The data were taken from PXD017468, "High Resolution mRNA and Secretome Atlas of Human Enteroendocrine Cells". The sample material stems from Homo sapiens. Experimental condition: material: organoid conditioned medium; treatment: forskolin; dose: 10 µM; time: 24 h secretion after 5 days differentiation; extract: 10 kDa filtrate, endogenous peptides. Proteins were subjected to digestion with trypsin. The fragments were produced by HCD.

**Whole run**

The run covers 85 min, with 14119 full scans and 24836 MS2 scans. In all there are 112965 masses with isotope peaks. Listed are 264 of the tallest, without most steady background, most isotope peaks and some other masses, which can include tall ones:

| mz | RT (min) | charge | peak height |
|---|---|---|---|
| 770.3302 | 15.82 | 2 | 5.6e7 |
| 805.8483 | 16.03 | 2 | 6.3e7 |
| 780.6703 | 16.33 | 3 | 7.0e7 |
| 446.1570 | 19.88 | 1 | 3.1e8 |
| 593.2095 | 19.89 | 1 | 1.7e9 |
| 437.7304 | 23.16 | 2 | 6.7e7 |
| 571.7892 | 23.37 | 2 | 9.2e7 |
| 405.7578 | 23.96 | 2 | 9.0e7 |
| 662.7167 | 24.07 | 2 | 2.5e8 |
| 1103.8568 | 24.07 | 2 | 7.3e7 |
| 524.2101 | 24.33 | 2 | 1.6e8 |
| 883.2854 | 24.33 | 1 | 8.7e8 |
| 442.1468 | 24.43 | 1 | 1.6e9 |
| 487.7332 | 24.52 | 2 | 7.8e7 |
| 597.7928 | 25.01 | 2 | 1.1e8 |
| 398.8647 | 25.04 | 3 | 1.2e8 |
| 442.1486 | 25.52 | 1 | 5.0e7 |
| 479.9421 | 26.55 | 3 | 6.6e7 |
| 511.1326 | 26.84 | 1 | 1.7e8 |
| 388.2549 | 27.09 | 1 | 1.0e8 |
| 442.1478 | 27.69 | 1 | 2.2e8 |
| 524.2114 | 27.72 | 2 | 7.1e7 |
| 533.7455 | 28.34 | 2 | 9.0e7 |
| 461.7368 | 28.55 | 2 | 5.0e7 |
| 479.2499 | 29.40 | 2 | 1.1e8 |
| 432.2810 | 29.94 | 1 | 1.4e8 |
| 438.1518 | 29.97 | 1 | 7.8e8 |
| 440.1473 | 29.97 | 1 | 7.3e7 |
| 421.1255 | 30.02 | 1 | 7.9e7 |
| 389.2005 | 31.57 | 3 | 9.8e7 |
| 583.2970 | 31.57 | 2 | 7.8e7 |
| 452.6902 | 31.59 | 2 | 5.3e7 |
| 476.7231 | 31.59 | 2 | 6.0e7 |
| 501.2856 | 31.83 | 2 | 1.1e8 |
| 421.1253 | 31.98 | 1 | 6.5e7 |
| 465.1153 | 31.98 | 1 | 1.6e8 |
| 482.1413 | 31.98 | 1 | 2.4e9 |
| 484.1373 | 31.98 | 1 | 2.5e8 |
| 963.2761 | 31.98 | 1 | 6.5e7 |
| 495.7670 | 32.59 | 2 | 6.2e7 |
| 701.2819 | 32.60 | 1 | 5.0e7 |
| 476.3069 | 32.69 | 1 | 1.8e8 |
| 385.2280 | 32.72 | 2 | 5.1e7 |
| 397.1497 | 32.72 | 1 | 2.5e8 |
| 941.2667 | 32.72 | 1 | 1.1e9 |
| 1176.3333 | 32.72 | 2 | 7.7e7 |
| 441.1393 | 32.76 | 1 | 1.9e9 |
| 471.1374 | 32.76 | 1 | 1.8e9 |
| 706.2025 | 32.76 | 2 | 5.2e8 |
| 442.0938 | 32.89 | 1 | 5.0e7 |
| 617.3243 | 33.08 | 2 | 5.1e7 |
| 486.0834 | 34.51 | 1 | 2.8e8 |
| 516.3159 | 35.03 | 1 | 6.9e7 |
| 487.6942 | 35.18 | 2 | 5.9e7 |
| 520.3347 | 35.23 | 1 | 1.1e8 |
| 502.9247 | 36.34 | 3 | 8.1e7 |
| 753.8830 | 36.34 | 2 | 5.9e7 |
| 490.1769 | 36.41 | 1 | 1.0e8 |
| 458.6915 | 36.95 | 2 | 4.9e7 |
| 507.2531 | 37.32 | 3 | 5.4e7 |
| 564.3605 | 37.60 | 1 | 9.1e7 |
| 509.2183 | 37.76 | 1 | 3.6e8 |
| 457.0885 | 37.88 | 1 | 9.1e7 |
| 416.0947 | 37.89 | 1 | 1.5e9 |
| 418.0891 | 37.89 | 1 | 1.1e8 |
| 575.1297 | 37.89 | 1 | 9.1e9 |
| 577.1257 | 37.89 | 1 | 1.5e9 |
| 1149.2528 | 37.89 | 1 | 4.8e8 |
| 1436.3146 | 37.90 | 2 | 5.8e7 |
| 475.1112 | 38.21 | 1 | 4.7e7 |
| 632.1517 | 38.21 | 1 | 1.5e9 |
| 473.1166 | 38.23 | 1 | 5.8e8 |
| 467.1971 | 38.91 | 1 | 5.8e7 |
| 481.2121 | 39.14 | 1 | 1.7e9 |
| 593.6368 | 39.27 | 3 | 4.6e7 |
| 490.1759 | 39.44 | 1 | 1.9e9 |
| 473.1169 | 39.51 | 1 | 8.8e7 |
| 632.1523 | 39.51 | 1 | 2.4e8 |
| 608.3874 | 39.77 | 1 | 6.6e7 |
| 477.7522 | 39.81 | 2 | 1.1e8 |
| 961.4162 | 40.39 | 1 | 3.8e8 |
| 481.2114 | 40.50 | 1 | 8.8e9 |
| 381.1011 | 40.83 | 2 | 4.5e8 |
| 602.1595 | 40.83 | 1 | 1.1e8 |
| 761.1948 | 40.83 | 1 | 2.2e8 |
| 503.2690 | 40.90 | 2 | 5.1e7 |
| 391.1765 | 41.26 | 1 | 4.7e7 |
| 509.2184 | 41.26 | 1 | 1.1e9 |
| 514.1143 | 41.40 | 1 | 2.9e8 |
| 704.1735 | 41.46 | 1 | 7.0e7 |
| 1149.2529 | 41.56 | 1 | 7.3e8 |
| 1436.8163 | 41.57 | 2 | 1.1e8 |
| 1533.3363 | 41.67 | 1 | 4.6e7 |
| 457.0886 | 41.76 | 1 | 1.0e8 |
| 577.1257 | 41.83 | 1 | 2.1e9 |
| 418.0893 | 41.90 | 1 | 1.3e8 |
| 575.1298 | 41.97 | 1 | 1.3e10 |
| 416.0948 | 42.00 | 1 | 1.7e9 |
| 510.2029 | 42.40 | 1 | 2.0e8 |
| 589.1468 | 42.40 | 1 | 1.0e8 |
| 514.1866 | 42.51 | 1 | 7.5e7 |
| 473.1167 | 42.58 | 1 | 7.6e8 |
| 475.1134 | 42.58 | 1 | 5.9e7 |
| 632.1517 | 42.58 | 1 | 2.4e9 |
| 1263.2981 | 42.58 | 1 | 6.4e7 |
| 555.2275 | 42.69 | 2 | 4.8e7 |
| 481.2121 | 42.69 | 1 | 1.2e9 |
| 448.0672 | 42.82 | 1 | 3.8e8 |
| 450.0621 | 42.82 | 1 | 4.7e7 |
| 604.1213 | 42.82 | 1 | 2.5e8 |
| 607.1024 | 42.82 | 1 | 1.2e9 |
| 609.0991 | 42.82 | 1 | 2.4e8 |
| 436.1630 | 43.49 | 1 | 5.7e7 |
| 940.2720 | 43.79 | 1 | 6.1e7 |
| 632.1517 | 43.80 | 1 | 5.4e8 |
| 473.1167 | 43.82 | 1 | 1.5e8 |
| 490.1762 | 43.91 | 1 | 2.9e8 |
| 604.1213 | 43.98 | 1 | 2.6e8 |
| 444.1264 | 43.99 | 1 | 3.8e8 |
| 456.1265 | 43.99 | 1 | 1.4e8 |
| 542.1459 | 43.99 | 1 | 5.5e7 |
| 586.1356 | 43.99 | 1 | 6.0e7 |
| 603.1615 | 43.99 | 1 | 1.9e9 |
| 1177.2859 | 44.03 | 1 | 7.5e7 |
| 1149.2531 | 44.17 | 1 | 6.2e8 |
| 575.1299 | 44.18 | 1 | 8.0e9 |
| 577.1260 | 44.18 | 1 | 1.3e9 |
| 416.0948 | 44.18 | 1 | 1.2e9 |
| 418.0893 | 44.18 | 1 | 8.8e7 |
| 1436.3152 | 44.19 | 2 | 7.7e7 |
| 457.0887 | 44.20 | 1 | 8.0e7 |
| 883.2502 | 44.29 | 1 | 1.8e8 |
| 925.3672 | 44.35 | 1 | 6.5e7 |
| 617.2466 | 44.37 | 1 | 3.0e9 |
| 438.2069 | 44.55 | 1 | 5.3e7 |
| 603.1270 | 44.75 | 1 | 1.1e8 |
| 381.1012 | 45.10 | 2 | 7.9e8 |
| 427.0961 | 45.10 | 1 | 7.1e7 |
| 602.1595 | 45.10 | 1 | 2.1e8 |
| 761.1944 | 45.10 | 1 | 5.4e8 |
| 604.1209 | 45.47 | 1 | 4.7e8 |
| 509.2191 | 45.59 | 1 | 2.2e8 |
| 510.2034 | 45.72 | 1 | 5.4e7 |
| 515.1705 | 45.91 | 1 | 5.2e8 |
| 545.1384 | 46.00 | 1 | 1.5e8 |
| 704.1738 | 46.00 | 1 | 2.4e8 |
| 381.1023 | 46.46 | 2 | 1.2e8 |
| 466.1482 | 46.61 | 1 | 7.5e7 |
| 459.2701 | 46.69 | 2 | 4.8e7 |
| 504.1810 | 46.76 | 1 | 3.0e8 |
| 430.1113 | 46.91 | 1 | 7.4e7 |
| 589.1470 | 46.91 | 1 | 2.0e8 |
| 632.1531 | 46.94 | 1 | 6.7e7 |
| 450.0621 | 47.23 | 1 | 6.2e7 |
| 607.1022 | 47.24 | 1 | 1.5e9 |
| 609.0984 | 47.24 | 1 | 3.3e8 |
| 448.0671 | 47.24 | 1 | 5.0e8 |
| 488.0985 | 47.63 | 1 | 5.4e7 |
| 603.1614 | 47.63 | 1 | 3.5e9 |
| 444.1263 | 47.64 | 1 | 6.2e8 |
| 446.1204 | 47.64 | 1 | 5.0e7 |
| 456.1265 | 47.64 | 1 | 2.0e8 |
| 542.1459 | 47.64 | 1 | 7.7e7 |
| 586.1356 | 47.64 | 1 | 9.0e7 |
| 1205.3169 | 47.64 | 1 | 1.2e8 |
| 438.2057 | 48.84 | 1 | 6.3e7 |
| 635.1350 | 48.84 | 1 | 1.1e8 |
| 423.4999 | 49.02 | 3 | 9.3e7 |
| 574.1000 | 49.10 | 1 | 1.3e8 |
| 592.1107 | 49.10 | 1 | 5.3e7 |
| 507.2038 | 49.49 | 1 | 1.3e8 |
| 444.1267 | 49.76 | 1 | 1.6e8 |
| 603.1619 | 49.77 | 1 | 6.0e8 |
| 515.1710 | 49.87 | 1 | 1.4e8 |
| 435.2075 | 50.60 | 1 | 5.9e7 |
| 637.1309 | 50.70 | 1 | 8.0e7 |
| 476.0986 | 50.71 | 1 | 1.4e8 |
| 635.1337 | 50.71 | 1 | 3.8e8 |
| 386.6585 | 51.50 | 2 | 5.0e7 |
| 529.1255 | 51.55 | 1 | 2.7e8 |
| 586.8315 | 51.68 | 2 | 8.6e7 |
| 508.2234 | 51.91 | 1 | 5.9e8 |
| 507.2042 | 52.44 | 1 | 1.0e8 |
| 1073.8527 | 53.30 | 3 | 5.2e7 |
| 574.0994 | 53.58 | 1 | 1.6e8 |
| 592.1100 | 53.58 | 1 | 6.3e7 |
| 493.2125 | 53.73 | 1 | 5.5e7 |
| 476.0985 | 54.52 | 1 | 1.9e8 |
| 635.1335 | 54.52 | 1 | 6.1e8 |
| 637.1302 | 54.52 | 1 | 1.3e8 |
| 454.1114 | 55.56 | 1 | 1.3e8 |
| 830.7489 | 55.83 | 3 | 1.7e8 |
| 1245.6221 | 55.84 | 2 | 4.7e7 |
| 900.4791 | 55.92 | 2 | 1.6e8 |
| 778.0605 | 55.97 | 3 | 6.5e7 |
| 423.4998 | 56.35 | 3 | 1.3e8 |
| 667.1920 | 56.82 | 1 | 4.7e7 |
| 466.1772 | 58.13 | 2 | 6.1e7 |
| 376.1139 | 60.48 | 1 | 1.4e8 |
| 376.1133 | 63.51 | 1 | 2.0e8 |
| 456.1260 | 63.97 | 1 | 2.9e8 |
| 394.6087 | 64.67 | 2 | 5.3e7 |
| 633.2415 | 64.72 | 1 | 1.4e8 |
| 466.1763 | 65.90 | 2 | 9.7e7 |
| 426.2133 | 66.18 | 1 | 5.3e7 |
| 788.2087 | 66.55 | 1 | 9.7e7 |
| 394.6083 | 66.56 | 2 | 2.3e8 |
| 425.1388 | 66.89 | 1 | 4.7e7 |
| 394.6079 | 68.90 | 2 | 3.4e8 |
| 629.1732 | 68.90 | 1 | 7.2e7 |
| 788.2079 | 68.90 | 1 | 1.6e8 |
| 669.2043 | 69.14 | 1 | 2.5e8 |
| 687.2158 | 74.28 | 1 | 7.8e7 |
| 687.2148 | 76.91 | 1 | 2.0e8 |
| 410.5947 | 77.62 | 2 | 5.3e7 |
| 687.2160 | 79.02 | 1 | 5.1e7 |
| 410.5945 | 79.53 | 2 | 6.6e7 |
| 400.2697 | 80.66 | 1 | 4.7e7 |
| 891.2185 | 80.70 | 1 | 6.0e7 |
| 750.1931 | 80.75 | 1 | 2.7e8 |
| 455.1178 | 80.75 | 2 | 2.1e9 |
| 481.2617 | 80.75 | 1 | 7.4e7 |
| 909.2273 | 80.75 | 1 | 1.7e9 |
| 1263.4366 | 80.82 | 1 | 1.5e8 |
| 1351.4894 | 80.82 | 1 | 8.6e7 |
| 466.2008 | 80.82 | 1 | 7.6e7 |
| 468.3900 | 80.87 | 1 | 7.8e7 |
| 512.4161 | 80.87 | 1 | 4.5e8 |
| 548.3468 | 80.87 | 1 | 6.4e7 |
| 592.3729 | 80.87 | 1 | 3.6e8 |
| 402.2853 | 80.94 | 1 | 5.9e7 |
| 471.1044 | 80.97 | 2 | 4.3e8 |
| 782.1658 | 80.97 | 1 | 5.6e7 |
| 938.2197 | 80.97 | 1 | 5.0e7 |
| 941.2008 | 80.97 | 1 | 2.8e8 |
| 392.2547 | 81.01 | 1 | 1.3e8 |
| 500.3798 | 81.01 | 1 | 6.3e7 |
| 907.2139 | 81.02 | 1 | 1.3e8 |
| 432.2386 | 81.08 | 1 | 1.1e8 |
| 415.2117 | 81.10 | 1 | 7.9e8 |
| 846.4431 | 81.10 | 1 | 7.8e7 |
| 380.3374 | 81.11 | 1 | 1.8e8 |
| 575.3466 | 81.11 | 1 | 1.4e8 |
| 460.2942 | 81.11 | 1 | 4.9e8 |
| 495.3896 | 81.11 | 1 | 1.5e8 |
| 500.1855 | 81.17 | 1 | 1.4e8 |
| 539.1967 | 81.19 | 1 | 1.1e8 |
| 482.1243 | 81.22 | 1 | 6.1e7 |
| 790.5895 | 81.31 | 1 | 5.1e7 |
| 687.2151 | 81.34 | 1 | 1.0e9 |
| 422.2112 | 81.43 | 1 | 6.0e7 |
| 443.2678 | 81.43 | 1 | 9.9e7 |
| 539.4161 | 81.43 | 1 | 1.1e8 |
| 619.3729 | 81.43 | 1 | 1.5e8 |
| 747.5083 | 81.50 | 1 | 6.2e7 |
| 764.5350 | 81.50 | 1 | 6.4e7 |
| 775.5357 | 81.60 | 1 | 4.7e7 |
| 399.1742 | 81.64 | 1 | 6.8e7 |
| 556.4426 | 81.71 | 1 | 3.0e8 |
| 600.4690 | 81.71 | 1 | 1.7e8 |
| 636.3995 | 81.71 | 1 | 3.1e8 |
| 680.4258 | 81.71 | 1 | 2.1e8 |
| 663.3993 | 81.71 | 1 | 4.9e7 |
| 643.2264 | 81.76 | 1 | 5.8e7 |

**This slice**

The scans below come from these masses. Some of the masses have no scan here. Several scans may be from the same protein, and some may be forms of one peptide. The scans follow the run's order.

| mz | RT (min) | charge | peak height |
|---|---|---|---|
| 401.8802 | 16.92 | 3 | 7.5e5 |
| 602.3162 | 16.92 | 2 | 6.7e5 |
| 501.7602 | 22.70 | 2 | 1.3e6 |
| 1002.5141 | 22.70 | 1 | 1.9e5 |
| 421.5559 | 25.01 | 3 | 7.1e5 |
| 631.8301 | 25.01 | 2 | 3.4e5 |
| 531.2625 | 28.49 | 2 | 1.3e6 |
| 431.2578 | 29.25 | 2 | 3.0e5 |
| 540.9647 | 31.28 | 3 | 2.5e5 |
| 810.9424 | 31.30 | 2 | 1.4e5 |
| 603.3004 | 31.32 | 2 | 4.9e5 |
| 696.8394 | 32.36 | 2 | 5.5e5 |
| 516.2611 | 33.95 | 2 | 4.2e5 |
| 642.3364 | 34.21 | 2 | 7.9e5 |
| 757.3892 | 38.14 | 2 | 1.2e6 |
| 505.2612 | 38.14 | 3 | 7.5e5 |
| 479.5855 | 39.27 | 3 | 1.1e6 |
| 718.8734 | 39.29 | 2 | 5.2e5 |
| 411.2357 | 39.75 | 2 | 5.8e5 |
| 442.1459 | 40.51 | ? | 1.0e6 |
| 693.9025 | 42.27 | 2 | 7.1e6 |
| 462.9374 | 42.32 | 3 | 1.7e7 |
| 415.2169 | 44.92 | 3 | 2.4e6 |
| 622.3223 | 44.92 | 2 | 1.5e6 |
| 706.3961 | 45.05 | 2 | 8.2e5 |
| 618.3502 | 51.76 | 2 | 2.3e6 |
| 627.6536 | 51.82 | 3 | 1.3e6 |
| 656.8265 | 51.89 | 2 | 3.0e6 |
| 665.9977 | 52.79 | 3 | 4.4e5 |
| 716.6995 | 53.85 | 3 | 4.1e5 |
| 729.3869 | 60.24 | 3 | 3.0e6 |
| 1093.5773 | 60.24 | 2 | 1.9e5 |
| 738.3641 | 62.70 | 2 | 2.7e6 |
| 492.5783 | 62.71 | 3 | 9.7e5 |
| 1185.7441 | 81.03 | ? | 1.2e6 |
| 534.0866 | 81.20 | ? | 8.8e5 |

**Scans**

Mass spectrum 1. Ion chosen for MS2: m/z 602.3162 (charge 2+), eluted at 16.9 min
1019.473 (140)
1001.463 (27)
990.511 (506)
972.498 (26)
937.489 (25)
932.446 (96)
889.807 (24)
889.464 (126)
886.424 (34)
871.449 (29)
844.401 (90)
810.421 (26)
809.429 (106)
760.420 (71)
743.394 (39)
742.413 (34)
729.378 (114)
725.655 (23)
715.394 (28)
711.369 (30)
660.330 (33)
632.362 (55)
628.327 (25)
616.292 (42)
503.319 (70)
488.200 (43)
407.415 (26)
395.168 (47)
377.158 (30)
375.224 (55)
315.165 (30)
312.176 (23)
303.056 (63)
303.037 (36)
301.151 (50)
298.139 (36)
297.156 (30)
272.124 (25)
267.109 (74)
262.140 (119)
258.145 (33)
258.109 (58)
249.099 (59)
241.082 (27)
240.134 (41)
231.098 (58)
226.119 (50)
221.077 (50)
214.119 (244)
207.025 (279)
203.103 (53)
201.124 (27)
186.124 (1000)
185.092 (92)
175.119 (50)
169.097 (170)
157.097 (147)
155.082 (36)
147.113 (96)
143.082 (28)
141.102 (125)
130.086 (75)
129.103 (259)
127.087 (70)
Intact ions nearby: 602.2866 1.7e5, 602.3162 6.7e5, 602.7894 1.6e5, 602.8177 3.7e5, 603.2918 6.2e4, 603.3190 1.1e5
Shortlist:
* NVTEQEKIDK, 0.99
Protein: Alpha-enolase (ENO1, P06733)
Peak identities:
147.113	y_1
262.140	y_2
375.224	y_3
503.319	y_4
632.362	y_5
760.420	y_6
889.464	y_7
990.511	y_8
214.119	b_2
315.165	b_3
129.103	y_1-H2O
130.086	y_1-NH3
742.413	y_6-H2O
743.394	y_6-NH3
871.449	y_7-H2O
972.498	y_8-H2O
297.156	b_3-H2O
298.139	b_3-NH3
186.124	a_2
201.124	internal-VT
203.103	internal-TE-CO
231.098	internal-TE
240.134	internal-EK-H2O
258.109	internal-EQ
258.145	internal-EK
488.200	internal-TEQE

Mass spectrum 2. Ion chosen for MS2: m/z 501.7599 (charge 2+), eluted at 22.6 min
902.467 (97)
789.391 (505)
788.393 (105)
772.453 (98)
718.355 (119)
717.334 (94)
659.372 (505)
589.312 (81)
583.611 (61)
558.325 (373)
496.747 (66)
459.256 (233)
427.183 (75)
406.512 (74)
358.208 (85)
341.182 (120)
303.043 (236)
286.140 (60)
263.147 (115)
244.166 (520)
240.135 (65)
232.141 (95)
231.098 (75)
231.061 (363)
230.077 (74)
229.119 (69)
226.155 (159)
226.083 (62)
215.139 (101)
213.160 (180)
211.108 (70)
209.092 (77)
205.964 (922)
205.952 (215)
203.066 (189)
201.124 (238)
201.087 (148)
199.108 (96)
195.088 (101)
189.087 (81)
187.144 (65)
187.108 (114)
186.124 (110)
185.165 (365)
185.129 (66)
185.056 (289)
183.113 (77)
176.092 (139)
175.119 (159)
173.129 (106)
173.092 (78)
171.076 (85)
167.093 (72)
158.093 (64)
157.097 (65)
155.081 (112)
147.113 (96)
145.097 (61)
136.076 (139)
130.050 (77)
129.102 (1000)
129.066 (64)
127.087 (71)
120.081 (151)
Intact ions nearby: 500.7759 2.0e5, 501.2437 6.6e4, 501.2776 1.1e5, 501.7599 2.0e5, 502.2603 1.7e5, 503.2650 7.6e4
Shortlist:
* DDLTVTNPK, 0.99
Protein: Alpha-enolase (ENO1, P06733) (or a close relative)
Peak identities:
147.113	y_1
244.166	y_2
358.208	y_3
459.256	y_4
558.325	y_5
659.372	y_6
772.453	y_7
231.061	b_2
129.102	y_1-H2O
226.155	y_2-H2O
341.182	y_3-NH3
427.183	b_4-H2O
203.066	a_2

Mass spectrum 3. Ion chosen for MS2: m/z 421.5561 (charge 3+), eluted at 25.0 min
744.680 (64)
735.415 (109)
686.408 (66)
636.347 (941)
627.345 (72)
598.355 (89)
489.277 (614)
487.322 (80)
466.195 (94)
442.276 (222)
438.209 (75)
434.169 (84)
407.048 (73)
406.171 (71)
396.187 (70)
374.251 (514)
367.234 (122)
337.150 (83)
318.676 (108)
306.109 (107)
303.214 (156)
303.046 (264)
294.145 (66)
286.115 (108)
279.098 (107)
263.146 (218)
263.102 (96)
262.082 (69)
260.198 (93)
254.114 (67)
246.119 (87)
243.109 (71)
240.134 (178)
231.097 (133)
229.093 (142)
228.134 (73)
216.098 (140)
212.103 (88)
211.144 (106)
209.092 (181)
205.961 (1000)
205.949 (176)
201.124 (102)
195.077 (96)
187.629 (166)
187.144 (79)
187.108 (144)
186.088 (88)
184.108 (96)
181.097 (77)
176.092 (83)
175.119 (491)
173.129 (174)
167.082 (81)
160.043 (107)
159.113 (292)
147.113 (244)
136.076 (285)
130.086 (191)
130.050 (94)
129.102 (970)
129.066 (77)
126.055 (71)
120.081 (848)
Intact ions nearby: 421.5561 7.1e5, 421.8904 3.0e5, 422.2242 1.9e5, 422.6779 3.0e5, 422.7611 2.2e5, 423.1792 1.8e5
Shortlist:
* NPTNTVFDAKR, 0.99
Protein: Heat shock cognate 71 kDa protein (HSPA8, P11142)
Peak identities:
175.119	y_1
303.214	y_2
374.251	y_3
187.629	y_3^2+
489.277	y_4
636.347	y_5
318.676	y_5^2+
735.415	y_6
212.103	b_2
195.077	b_2-NH3
184.108	a_2
120.081	immonium F

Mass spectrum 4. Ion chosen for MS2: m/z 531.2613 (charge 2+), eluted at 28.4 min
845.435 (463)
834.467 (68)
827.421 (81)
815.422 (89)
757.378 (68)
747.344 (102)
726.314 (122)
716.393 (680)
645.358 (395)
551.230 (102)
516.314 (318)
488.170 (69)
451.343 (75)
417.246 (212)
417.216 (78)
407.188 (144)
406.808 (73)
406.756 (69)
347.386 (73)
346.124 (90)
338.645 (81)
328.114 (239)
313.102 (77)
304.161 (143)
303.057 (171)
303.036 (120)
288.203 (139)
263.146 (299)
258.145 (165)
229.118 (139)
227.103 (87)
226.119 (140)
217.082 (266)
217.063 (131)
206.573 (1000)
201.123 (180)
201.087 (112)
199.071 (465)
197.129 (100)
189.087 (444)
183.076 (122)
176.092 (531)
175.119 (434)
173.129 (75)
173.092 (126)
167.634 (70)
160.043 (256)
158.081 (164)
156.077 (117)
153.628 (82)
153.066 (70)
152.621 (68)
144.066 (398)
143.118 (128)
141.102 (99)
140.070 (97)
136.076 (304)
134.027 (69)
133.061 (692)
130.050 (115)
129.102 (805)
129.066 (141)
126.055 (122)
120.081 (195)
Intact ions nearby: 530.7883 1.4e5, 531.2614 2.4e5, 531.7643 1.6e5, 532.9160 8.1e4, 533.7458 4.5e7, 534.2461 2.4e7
Shortlist:
* DTEAEVLER, 0.99
Protein: 4-trimethylaminobutyraldehyde dehydrogenase (ALDH9A1, P49189)
Peak identities:
175.119	y_1
304.161	y_2
417.246	y_3
516.314	y_4
645.358	y_5
716.393	y_6
845.435	y_7
217.082	b_2
346.124	b_3
827.421	y_7-H2O
199.071	b_2-H2O
328.114	b_3-H2O
189.087	a_2

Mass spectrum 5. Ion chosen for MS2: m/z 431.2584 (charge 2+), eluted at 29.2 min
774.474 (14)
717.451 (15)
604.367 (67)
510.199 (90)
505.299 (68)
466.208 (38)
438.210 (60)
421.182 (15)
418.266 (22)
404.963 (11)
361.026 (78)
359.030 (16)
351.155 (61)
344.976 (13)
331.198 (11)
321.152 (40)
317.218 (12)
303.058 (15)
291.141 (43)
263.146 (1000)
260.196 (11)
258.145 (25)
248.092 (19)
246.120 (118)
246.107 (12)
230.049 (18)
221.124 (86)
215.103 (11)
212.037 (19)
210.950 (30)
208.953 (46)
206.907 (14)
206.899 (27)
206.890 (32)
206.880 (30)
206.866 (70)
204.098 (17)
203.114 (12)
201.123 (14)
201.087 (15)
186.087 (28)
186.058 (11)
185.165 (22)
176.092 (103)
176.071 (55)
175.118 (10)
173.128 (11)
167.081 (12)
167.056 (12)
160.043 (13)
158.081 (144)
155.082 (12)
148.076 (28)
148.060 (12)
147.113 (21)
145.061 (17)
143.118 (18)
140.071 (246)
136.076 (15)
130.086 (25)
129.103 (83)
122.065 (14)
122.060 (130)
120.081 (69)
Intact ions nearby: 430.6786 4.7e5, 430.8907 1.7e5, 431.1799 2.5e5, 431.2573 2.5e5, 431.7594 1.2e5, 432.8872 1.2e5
Shortlist:
* SGLVSTGLK, 0.90
Protein: Elongation factor 2 (EEF2, P13639)
Peak identities:
147.113	y_1
260.196	y_2
317.218	y_3
418.266	y_4
505.299	y_5
604.367	y_6
717.451	y_7
774.474	y_8
145.061	b_2
258.145	b_3
129.103	y_1-H2O
130.086	y_1-NH3
201.123	y_4-NH3^2+

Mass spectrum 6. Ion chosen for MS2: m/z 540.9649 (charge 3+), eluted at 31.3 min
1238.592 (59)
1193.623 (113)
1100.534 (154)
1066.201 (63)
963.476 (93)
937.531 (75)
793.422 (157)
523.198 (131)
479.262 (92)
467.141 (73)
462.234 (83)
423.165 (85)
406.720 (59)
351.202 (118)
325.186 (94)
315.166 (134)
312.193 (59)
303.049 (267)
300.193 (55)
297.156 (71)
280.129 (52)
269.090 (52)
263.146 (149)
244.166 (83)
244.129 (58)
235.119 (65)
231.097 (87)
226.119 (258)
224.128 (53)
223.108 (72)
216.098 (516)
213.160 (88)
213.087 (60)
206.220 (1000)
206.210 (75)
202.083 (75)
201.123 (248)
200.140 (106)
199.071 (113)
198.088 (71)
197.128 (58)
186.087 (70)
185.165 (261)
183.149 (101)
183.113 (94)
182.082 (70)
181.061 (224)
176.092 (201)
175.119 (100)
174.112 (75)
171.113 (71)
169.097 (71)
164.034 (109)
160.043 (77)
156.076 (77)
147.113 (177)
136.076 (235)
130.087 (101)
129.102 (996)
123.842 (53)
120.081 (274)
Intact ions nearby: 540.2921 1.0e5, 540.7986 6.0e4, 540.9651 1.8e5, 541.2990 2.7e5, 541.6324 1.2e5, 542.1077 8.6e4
Shortlist:
* SQVISNAKNTVQGFK, 0.99
Protein: Heat shock 70 kDa protein 4 (HSPA4, P34932)
Peak identities:
147.113	y_1
351.202	y_3
479.262	y_4
793.422	y_7
1193.623	y_11
216.098	b_2
315.166	b_3
129.102	y_1-H2O
130.087	y_1-NH3
462.234	y_4-NH3
198.088	b_2-H2O
199.071	b_2-NH3
297.156	b_3-H2O
300.193	internal-VIS
120.081	immonium F

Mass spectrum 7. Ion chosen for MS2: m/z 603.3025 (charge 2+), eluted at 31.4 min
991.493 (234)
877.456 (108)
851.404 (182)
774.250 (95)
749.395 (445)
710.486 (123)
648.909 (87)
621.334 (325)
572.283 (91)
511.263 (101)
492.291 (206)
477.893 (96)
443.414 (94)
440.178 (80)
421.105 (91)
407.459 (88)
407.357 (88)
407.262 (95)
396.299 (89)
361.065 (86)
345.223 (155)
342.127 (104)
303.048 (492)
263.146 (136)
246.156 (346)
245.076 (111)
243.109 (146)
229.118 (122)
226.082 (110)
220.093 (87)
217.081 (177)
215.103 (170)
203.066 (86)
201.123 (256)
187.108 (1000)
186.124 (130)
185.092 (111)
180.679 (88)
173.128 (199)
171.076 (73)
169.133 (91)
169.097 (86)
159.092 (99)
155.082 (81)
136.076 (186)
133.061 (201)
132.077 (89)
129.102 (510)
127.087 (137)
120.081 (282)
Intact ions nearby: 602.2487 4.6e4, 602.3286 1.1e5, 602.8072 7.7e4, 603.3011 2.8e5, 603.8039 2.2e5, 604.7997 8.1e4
Shortlist:
* DVNQQEFVRA, 0.99
Protein: Small ribosomal subunit protein eS19 (RPS19, P39019)
Peak identities:
246.156	y_2
345.223	y_3
492.291	y_4
621.334	y_5
749.395	y_6
877.456	y_7
991.493	y_8
215.103	b_2
440.178	b_4-NH3
187.108	a_2
120.081	immonium F

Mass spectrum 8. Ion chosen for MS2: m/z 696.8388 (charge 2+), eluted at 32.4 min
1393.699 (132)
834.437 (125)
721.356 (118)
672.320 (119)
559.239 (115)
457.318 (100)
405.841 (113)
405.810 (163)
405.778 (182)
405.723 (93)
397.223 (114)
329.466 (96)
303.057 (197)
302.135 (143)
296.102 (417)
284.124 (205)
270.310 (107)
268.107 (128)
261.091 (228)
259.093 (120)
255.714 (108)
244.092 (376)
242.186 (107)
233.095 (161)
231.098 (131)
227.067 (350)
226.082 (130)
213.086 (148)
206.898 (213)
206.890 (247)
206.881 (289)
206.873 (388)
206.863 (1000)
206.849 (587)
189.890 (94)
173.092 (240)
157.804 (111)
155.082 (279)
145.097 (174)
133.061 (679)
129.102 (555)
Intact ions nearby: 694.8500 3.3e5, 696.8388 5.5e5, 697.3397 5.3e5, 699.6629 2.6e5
Shortlist:
* ATEEQLKTVMEN, 0.90
Protein: Albumin (ALB, P02769, Bos taurus), a common contaminant
Peak identities:
133.061	y_1
721.356	y_6
834.437	y_7
173.092	b_2
302.135	b_3
559.239	b_5
672.320	b_6
244.092	y_2-H2O
155.082	b_2-H2O
284.124	b_3-H2O
145.097	a_2

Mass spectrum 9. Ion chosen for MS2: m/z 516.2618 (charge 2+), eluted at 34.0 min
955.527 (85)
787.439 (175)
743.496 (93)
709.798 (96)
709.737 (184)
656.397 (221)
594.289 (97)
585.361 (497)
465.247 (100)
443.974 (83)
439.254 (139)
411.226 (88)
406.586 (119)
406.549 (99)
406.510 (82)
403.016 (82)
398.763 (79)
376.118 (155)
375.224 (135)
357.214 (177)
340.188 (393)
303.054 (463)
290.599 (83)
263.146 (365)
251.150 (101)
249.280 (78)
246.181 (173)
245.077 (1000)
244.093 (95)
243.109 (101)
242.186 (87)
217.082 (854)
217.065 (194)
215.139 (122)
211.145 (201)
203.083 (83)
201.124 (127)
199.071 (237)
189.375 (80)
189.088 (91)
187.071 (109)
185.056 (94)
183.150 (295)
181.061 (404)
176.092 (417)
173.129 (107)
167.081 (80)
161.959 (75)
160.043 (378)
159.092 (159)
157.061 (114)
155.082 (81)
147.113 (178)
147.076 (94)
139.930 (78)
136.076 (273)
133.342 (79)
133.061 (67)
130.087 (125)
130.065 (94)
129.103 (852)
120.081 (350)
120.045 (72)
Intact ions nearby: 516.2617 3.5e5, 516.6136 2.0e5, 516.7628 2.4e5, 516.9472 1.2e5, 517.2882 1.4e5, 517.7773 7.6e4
Shortlist:
* DEMAPIEVK, 0.99
Protein: 3-ketoacyl-CoA thiolase, mitochondrial (ACAA2, P42765)
Peak identities:
147.113	y_1
246.181	y_2
375.224	y_3
585.361	y_5
656.397	y_6
787.439	y_7
245.077	b_2
376.118	b_3
129.103	y_1-H2O
130.087	y_1-NH3
357.214	y_3-H2O
217.082	a_2
340.188	internal-PIE
411.226	internal-APIE
439.254	internal-PIEV

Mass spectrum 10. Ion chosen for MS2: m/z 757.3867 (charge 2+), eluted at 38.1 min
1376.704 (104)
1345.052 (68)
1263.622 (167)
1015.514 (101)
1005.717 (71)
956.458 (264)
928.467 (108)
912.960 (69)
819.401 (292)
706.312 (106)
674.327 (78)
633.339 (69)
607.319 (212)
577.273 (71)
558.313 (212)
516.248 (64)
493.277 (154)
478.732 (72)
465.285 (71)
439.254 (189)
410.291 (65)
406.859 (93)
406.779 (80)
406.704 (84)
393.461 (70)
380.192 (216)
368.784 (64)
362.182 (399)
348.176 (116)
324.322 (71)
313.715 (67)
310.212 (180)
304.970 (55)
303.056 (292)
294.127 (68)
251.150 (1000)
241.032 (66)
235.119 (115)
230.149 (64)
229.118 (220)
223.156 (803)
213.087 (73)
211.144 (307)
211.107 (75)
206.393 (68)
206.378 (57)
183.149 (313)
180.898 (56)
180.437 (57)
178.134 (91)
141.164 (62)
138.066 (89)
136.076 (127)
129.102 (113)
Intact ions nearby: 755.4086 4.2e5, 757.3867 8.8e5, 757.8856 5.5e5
Shortlist:
* HLEINPDHPIVET, 0.99
Protein: Heat shock protein HSP 90-beta (HSP90AB1, P08238)
Peak identities:
348.176	y_3
558.313	y_5
1263.622	y_11
1376.704	y_12
251.150	b_2
380.192	b_3
493.277	b_4
607.319	b_5
819.401	b_7
956.458	b_8
478.732	b_8^2+
633.339	b_11^2+
362.182	b_3-H2O
223.156	a_2
465.285	a_4
928.467	a_8
183.149	internal-PI-CO
211.107	internal-VE-H2O
211.144	internal-PI
213.087	internal-PD
229.118	internal-VE
235.119	internal-HP
310.212	internal-PIV
439.254	internal-PIVE

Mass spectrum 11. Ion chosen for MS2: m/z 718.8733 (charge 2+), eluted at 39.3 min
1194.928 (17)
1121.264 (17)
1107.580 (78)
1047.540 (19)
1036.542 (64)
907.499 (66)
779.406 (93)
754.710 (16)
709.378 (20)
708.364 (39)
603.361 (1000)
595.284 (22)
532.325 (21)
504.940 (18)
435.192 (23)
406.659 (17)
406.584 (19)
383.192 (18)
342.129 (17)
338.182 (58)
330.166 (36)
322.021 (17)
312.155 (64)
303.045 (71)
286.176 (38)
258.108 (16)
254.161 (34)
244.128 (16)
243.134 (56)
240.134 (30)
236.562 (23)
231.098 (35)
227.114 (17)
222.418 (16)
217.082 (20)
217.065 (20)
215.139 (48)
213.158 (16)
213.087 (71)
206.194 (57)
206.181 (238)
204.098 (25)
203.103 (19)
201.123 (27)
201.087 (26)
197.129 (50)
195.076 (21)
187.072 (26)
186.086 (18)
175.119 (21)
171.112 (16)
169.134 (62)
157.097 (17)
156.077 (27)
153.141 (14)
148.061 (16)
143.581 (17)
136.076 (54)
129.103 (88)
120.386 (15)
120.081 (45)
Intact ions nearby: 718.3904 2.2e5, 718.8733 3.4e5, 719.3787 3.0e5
Shortlist:
* ETVAEKALQEYR, 0.99
Protein: Clusterin (CLU, P10909)
Peak identities:
175.119	y_1
338.182	y_2
595.284	y_4
708.364	y_5
779.406	y_6
907.499	y_7
1036.542	y_8
1107.580	y_9
231.098	b_2
330.166	b_3
213.087	b_2-H2O
312.155	b_3-H2O
383.192	b_4-H2O
203.103	a_2
136.076	immonium Y

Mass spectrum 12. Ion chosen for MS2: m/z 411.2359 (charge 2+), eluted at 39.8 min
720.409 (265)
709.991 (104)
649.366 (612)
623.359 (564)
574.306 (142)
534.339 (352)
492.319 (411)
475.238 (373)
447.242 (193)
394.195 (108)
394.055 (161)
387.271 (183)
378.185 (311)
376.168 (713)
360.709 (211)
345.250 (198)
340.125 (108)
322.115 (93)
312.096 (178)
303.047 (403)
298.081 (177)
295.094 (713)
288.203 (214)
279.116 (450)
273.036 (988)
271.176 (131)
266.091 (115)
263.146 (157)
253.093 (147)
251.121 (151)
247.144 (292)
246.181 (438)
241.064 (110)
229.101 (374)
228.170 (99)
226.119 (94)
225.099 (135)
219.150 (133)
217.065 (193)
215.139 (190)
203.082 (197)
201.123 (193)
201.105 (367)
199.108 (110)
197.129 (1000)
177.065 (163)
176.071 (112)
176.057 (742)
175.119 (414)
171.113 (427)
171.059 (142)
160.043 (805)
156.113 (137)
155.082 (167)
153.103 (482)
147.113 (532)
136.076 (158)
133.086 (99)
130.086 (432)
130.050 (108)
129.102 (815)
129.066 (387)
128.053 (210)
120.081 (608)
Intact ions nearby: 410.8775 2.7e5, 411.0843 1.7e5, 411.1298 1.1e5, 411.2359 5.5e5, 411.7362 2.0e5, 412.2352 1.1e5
Shortlist:
* TPMFVVK, 0.99
Protein: Elongation factor 2 (EEF2, P13639)
Peak identities:
147.113	y_1
246.181	y_2
345.250	y_3
492.319	y_4
623.359	y_5
720.409	y_6
360.709	y_6^2+
199.108	b_2
129.102	y_1-H2O
130.086	y_1-NH3
228.170	y_2-H2O
171.113	a_2
376.168	internal-PMF
378.185	internal-MFV
475.238	internal-PMFV
574.306	internal-PMFVV
120.081	immonium F

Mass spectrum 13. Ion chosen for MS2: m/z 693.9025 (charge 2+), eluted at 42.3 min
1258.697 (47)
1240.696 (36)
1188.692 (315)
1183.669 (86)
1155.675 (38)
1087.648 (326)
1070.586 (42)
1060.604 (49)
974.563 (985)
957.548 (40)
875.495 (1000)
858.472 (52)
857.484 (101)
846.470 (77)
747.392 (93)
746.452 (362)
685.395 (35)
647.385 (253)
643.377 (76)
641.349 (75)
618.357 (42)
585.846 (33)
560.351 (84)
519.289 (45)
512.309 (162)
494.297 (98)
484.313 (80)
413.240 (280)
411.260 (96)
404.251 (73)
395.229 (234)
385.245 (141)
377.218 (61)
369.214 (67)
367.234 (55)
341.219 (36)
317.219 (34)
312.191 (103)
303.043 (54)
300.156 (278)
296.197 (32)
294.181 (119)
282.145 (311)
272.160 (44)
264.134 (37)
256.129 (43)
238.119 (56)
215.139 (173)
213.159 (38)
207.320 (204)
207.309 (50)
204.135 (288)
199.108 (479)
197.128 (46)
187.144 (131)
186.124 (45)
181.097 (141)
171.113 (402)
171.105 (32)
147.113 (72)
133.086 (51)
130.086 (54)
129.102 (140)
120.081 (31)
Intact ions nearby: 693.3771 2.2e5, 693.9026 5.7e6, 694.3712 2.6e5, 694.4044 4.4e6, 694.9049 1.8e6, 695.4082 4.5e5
Shortlist:
* TPTLVEVSRSLGK, 0.99
Protein: Albumin (ALB, P02769, Bos taurus), a common contaminant
Peak identities:
147.113	y_1
204.135	y_2
317.219	y_3
404.251	y_4
560.351	y_5
647.385	y_6
746.452	y_7
875.495	y_8
974.563	y_9
1087.648	y_10
1188.692	y_11
643.377	y_12^2+
199.108	b_2
300.156	b_3
413.240	b_4
512.309	b_5
641.349	b_6
1070.586	b_10
1183.669	b_11
1240.696	b_12
129.102	y_1-H2O
130.086	y_1-NH3
186.124	y_2-H2O
857.484	y_8-H2O
858.472	y_8-NH3
585.846	y_11-H2O^2+
181.097	b_2-H2O
282.145	b_3-H2O
395.229	b_4-H2O
494.297	b_5-H2O
171.113	a_2
272.160	a_3
385.245	a_4
484.313	a_5
1155.675	a_11
685.395	precursor-NH3^2+
187.144	internal-TL-CO
197.128	internal-TL-H2O
213.159	internal-LV
215.139	internal-TL
294.181	internal-PTL-H2O
312.191	internal-PTL
411.260	internal-PTLV

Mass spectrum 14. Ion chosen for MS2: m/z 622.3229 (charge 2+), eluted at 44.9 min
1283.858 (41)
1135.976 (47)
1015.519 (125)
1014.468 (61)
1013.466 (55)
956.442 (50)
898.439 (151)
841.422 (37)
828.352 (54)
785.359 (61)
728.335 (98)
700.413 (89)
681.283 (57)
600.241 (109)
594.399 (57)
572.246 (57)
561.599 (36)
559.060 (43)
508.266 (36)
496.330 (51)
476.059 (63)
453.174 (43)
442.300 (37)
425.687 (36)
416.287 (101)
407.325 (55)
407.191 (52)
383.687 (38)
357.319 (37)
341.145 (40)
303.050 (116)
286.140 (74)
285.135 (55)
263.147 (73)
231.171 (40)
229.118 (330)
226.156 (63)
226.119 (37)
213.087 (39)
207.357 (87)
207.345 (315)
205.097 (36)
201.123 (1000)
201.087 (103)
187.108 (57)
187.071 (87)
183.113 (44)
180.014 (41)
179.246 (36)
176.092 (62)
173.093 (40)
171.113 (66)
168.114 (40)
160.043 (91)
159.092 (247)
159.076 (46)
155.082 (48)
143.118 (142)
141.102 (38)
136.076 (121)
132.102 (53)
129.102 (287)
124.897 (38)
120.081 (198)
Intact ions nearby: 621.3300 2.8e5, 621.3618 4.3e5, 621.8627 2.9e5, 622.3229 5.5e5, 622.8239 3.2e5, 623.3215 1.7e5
Shortlist:
* DLGEEHFKGLV, 0.99
Protein: Albumin (ALB, P02769, Bos taurus), a common contaminant
Peak identities:
231.171	y_2
416.287	y_4
700.413	y_6
1015.519	y_9
508.266	y_9^2+
229.118	b_2
286.140	b_3
681.283	b_6
341.145	b_6^2+
828.352	b_7
956.442	b_8
1013.466	b_9
201.123	a_2
453.174	internal-GEEH
120.081	immonium F
1014.468	b_9 isotope

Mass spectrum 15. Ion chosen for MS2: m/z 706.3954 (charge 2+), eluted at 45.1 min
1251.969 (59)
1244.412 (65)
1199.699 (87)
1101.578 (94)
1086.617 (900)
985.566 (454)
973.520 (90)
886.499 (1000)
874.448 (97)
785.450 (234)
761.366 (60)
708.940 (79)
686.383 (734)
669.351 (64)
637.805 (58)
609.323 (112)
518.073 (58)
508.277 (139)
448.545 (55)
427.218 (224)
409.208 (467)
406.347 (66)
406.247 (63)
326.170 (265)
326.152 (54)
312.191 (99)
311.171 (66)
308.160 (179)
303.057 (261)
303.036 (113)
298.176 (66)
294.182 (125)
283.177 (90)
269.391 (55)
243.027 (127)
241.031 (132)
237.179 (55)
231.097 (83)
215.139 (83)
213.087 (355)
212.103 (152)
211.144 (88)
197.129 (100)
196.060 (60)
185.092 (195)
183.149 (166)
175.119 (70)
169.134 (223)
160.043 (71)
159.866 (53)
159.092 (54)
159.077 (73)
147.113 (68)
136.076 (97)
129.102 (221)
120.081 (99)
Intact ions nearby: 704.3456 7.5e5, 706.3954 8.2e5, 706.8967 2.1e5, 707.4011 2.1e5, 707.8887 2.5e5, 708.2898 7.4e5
Shortlist:
* DPITVTVPVEVSR, 0.99
Protein: Clusterin (CLU, P10909)
Peak identities:
175.119	y_1
686.383	y_6
785.450	y_7
886.499	y_8
985.566	y_9
1086.617	y_10
1199.699	y_11
213.087	b_2
326.170	b_3
427.218	b_4
669.351	y_6-NH3
308.160	b_3-H2O
409.208	b_4-H2O
508.277	b_5-H2O
609.323	b_6-H2O
185.092	a_2
298.176	a_3
169.134	internal-VP-CO
183.149	internal-PI-CO
197.129	internal-VP
211.144	internal-PI
215.139	internal-IT
294.182	internal-PIT-H2O
312.191	internal-PIT

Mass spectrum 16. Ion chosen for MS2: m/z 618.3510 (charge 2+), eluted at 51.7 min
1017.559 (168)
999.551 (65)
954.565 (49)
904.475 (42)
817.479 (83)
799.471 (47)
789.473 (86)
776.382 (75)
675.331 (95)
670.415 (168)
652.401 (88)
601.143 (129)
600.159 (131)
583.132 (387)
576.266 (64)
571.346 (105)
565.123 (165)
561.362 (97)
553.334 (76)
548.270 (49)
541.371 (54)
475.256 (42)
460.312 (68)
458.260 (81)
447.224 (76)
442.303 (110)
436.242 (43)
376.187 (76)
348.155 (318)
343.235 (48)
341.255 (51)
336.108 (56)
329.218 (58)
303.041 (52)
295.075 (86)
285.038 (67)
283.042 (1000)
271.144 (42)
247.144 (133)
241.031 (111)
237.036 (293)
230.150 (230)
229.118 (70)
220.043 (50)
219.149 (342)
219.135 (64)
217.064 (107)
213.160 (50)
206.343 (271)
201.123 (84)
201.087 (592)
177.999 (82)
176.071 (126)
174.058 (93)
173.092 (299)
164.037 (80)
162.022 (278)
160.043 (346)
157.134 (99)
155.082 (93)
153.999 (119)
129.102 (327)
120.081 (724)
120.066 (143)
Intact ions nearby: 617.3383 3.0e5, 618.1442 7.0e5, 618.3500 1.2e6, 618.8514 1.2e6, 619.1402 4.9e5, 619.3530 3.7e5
Shortlist:
* AEFVEVTKLVT, 0.99
Protein: Albumin (ALB, P02769, Bos taurus), a common contaminant
Peak identities:
120.066	y_1
219.135	y_2
460.312	y_4
561.362	y_5
789.473	y_7
201.087	b_2
348.155	b_3
447.224	b_4
576.266	b_5
675.331	b_6
776.382	b_7
904.475	b_8
1017.559	b_9
201.123	y_2-H2O
442.303	y_4-H2O
999.551	b_9-H2O
173.092	a_2
548.270	a_5
329.218	internal-VTK
341.255	internal-KLV
343.235	internal-TKL
376.187	internal-EFV
458.260	internal-EVTK
475.256	internal-FVEV
120.081	immonium F

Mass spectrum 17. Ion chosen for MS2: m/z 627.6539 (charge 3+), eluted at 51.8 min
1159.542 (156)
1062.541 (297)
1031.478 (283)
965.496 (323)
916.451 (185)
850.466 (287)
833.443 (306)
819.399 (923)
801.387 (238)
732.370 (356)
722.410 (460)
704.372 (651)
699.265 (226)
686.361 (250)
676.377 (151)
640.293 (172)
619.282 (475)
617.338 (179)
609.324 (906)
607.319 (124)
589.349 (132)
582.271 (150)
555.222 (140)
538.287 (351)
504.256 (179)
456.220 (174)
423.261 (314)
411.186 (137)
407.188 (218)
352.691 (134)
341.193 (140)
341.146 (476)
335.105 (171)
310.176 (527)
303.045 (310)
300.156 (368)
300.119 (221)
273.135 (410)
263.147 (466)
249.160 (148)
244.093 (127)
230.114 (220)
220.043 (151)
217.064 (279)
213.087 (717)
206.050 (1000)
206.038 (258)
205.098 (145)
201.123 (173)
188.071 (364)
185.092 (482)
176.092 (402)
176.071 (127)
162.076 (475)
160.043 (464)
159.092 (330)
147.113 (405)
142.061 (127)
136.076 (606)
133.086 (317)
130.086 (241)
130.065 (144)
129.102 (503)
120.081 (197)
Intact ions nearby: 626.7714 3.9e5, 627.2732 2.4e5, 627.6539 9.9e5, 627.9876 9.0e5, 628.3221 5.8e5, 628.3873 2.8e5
Shortlist:
* DPSRYISPDQLADLYK, 0.99
Protein: Alpha-enolase (ENO1, P06733)
Peak identities:
147.113	y_1
310.176	y_2
423.261	y_3
538.287	y_4
609.324	y_5
722.410	y_6
850.466	y_7
965.496	y_8
1062.541	y_9
213.087	b_2
300.119	b_3
456.220	b_4
619.282	b_5
732.370	b_6
819.399	b_7
916.451	b_8
1031.478	b_9
1159.542	b_10
129.102	y_1-H2O
130.086	y_1-NH3
833.443	y_7-NH3
801.387	b_7-H2O
185.092	a_2
704.372	a_6
201.123	internal-IS
244.093	internal-DQ
300.156	internal-LAD
341.146	internal-PDQ
341.193	internal-PSR
504.256	internal-PSRY
617.338	internal-PSRYI
640.293	internal-PDQLAD
136.076	immonium Y

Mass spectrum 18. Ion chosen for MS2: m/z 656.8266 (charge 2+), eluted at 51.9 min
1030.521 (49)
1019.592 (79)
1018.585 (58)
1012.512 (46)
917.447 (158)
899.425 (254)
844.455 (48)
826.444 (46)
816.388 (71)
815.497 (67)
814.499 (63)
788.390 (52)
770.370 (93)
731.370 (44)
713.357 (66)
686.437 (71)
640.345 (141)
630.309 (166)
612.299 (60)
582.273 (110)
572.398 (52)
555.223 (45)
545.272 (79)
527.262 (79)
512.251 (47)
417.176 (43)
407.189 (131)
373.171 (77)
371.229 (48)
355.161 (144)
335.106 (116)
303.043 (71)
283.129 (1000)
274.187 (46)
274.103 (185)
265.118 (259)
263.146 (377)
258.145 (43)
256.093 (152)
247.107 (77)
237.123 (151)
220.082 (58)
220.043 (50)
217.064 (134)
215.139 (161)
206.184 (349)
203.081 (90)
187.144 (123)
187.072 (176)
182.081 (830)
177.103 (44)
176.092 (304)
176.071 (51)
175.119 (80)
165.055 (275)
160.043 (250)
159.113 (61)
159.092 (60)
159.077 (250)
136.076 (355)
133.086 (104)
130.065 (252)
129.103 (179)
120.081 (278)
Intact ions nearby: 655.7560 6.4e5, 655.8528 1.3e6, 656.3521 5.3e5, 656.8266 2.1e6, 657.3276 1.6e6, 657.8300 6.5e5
Shortlist:
* DASVKEWTITY, 0.99
Protein: WD repeat-containing protein 1 (WDR1, O75083)
Peak identities:
182.081	y_1
283.129	y_2
187.072	b_2
274.103	b_3
373.171	b_4
630.309	b_6
816.388	b_7
1030.521	b_9
265.118	y_2-H2O
256.093	b_3-H2O
355.161	b_4-H2O
612.299	b_6-H2O
899.425	b_8-H2O
1012.512	b_9-H2O
159.077	a_2
788.390	a_7
187.144	internal-TI-CO
215.139	internal-TI
258.145	internal-KE
417.176	internal-EWT
545.272	internal-KEWT
136.076	immonium Y
159.092	immonium W

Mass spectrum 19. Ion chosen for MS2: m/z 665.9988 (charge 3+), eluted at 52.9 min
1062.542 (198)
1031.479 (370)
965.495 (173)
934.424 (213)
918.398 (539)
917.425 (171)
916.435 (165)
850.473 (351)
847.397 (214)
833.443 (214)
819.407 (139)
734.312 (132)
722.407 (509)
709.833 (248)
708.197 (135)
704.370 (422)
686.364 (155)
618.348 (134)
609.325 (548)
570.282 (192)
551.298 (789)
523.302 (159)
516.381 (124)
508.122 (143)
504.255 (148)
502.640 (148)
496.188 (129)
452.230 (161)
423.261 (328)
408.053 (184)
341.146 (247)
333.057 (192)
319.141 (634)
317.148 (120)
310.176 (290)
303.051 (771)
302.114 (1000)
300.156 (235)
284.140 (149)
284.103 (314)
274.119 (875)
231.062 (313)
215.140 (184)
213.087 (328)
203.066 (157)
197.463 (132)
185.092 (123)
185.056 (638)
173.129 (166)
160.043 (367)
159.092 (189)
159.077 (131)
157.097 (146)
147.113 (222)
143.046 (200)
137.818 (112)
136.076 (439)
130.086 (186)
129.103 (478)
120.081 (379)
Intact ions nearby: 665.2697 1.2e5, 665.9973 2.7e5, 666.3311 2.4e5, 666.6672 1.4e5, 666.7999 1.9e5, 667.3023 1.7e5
Compared with scan 17, this peptide measures about 115.03 Da heavier. Recurring here: scan 17's y_1, y_2, y_3, y_5, y_6, y_7, y_8 and y_9. Shifted by that mass: that scan's b_5 to 734.312 (b_6 here), b_6 to 847.397 (b_7 here), b_7 to 934.424 (b_8 here), b_8 to 1031.479 (b_9 here).
Shortlist:
* DDPSRYISPDQLADLYK, 0.99
Protein: Alpha-enolase (ENO1, P06733)
Peak identities:
147.113	y_1
310.176	y_2
423.261	y_3
609.325	y_5
722.407	y_6
850.473	y_7
965.495	y_8
1062.542	y_9
231.062	b_2
734.312	b_6
847.397	b_7
934.424	b_8
1031.479	b_9
129.103	y_1-H2O
130.086	y_1-NH3
833.443	y_7-NH3
916.435	b_16-H2O^2+
203.066	a_2
300.156	internal-LAD
341.146	internal-PDQ
504.255	internal-PSRY
704.370	internal-PSRYIS
136.076	immonium Y

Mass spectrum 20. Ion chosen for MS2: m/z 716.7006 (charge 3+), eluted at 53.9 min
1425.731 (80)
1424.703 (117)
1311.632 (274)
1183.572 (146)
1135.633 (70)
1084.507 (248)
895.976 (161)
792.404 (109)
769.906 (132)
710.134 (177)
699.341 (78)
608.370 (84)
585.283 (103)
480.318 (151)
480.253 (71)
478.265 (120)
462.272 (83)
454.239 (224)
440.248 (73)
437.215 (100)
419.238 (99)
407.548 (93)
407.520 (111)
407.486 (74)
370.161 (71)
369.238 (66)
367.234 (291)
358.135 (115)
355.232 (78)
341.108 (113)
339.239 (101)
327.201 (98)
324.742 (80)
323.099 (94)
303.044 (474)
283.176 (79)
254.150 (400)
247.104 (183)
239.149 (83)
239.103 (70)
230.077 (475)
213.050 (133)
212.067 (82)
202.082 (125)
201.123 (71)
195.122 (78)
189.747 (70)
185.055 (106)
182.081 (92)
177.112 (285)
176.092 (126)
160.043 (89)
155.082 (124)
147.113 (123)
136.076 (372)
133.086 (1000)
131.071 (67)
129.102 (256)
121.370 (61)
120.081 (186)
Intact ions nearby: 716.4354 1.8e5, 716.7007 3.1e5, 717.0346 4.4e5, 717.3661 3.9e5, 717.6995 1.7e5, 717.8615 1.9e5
Shortlist:
* DNQPGVLIQVYEGERAMTK, 0.90
Protein: Heat shock cognate 71 kDa protein (HSPA8, P11142) (or a close relative)
Peak identities:
147.113	y_1
792.404	y_7
1084.507	y_9
1183.572	y_10
1311.632	y_11
895.976	y_16^2+
230.077	b_2
358.135	b_3
129.102	y_1-H2O
212.067	b_2-H2O
213.050	b_2-NH3
341.108	b_3-NH3
202.082	a_2
254.150	internal-PGV
355.232	internal-LIQ
367.234	internal-PGVL
480.318	internal-PGVLI
136.076	immonium Y

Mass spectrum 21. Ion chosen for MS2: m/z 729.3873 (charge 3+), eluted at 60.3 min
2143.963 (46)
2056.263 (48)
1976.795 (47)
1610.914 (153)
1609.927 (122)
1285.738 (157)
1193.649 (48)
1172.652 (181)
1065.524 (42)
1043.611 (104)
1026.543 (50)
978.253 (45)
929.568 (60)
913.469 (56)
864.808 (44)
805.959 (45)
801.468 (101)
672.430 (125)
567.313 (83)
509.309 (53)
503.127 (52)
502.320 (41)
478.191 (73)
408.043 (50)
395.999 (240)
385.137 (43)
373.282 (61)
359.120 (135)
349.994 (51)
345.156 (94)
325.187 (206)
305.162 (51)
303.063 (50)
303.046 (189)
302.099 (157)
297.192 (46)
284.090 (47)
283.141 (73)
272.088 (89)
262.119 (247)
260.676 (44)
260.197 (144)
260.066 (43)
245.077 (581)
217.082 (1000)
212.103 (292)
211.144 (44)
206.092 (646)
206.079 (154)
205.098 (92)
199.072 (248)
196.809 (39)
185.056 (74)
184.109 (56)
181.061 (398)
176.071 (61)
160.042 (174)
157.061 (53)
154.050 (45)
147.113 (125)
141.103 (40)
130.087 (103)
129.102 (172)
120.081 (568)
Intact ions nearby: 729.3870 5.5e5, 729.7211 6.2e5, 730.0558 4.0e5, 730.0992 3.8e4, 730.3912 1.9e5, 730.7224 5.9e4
Shortlist:
* DEGGFAPNILENKEGLELLK, 0.99
Protein: Alpha-enolase (ENO1, P06733)
Peak identities:
147.113	y_1
260.197	y_2
373.282	y_3
502.320	y_4
672.430	y_6
801.468	y_7
929.568	y_8
1043.611	y_9
1172.652	y_10
1285.738	y_11
1609.927	y_14
245.077	b_2
302.099	b_3
359.120	b_4
129.102	y_1-H2O
130.087	y_1-NH3
284.090	b_3-H2O
217.082	a_2
184.109	internal-PN-CO
205.098	internal-GF
212.103	internal-PN
262.119	internal-GGF
283.141	internal-APN
325.187	internal-PNI
567.313	internal-PNILE
120.081	immonium F

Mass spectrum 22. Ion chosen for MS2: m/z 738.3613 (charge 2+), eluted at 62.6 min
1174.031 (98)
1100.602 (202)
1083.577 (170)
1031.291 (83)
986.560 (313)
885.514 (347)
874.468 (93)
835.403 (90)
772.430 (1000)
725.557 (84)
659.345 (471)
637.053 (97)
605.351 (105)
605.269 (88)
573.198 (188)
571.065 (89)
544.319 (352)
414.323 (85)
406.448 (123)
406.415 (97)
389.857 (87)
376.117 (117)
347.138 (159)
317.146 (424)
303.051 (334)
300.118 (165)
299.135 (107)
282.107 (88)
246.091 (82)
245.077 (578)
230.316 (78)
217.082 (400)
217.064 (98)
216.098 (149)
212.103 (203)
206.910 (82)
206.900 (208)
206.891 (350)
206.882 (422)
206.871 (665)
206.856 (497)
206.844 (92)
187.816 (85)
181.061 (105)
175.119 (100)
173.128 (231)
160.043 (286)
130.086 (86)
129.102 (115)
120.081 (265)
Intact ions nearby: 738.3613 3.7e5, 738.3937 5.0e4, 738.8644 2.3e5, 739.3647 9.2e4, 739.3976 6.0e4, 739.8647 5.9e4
Shortlist:
* DEMNTILDNLAAR, 0.99
Protein: Pro-glucagon (GCG, P01275)
Peak identities:
175.119	y_1
544.319	y_5
659.345	y_6
772.430	y_7
885.514	y_8
986.560	y_9
1100.602	y_10
245.077	b_2
376.117	b_3
1083.577	y_10-NH3
573.198	b_5-H2O
217.082	a_2
347.138	internal-MNT

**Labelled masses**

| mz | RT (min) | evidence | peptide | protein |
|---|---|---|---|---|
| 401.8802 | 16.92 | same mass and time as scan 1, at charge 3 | NVTEQEKIDK | ENO1 |
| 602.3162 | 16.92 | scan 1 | NVTEQEKIDK | ENO1 |
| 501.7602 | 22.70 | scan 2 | DDLTVTNPK | ENO1 (or a close relative) |
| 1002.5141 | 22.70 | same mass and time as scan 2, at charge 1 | DDLTVTNPK | ENO1 (or a close relative) |
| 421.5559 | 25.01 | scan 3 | NPTNTVFDAKR | HSPA8 |
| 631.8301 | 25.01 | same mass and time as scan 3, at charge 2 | NPTNTVFDAKR | HSPA8 |
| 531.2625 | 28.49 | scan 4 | DTEAEVLER | ALDH9A1 |
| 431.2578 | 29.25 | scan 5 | SGLVSTGLK | EEF2 |
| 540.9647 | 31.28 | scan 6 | SQVISNAKNTVQGFK | HSPA4 |
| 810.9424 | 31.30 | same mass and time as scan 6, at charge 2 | SQVISNAKNTVQGFK | HSPA4 |
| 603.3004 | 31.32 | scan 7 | DVNQQEFVRA | RPS19 |
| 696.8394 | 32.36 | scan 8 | ATEEQLKTVMEN | ALB of Bos taurus, a contaminant |
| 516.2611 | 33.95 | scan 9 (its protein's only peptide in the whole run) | DEMAPIEVK | ACAA2 (rests on one peptide) |
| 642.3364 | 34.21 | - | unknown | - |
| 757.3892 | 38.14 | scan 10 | HLEINPDHPIVET | HSP90AB1 |
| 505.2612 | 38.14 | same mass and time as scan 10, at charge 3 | HLEINPDHPIVET | HSP90AB1 |
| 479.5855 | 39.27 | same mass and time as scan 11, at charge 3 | ETVAEKALQEYR | CLU |
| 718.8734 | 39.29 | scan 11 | ETVAEKALQEYR | CLU |
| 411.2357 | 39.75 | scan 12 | TPMFVVK | EEF2 |
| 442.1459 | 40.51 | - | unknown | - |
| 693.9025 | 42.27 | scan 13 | TPTLVEVSRSLGK | ALB of Bos taurus, a contaminant |
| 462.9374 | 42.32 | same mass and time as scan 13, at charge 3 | TPTLVEVSRSLGK | ALB of Bos taurus, a contaminant |
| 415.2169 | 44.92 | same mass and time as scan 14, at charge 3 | DLGEEHFKGLV | ALB of Bos taurus, a contaminant |
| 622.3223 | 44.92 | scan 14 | DLGEEHFKGLV | ALB of Bos taurus, a contaminant |
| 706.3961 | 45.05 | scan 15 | DPITVTVPVEVSR | CLU |
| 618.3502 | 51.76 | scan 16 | AEFVEVTKLVT | ALB of Bos taurus, a contaminant |
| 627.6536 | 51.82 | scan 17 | DPSRYISPDQLADLYK | ENO1 |
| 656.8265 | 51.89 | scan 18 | DASVKEWTITY | WDR1 |
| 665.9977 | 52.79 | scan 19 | DDPSRYISPDQLADLYK | ENO1 |
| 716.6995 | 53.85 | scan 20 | DNQPGVLIQVYEGERAMTK | HSPA8 (or a close relative) |
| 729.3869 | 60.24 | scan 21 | DEGGFAPNILENKEGLELLK | ENO1 |
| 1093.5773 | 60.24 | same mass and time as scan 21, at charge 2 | DEGGFAPNILENKEGLELLK | ENO1 |
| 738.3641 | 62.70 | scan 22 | DEMNTILDNLAAR | GCG |
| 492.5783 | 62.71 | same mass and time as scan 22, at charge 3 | DEMNTILDNLAAR | GCG |
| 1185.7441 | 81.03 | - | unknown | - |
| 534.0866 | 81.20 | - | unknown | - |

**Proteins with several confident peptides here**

- Scans 1, 2, 17, 19 and 21: 5 peptides of Alpha-enolase (ENO1, P06733). These scans cover residues 83-92, 209-228, 265-281 and 318-326 of its 434 residues. 1 of the peptides could also come from a close relative.
- Scans 3 and 20: 2 peptides of Heat shock cognate 71 kDa protein (HSPA8, P11142). These scans cover residues 62-72 and 433-451 of its 646 residues. 1 of the peptides could also come from a close relative.
- Scans 5 and 12: 2 peptides of Elongation factor 2 (EEF2, P13639). These scans cover residues 418-426 and 779-785 of its 858 residues.
- Scans 8, 13, 14 and 16: 4 peptides of Albumin (ALB, P02769, Bos taurus), a common contaminant. These scans cover residues 37-47, 249-259, 443-455 and 562-573 of its 607 residues.
- Scans 11 and 15: 2 peptides of Clusterin (CLU, P10909). These scans cover residues 413-425 and 432-443 of its 449 residues.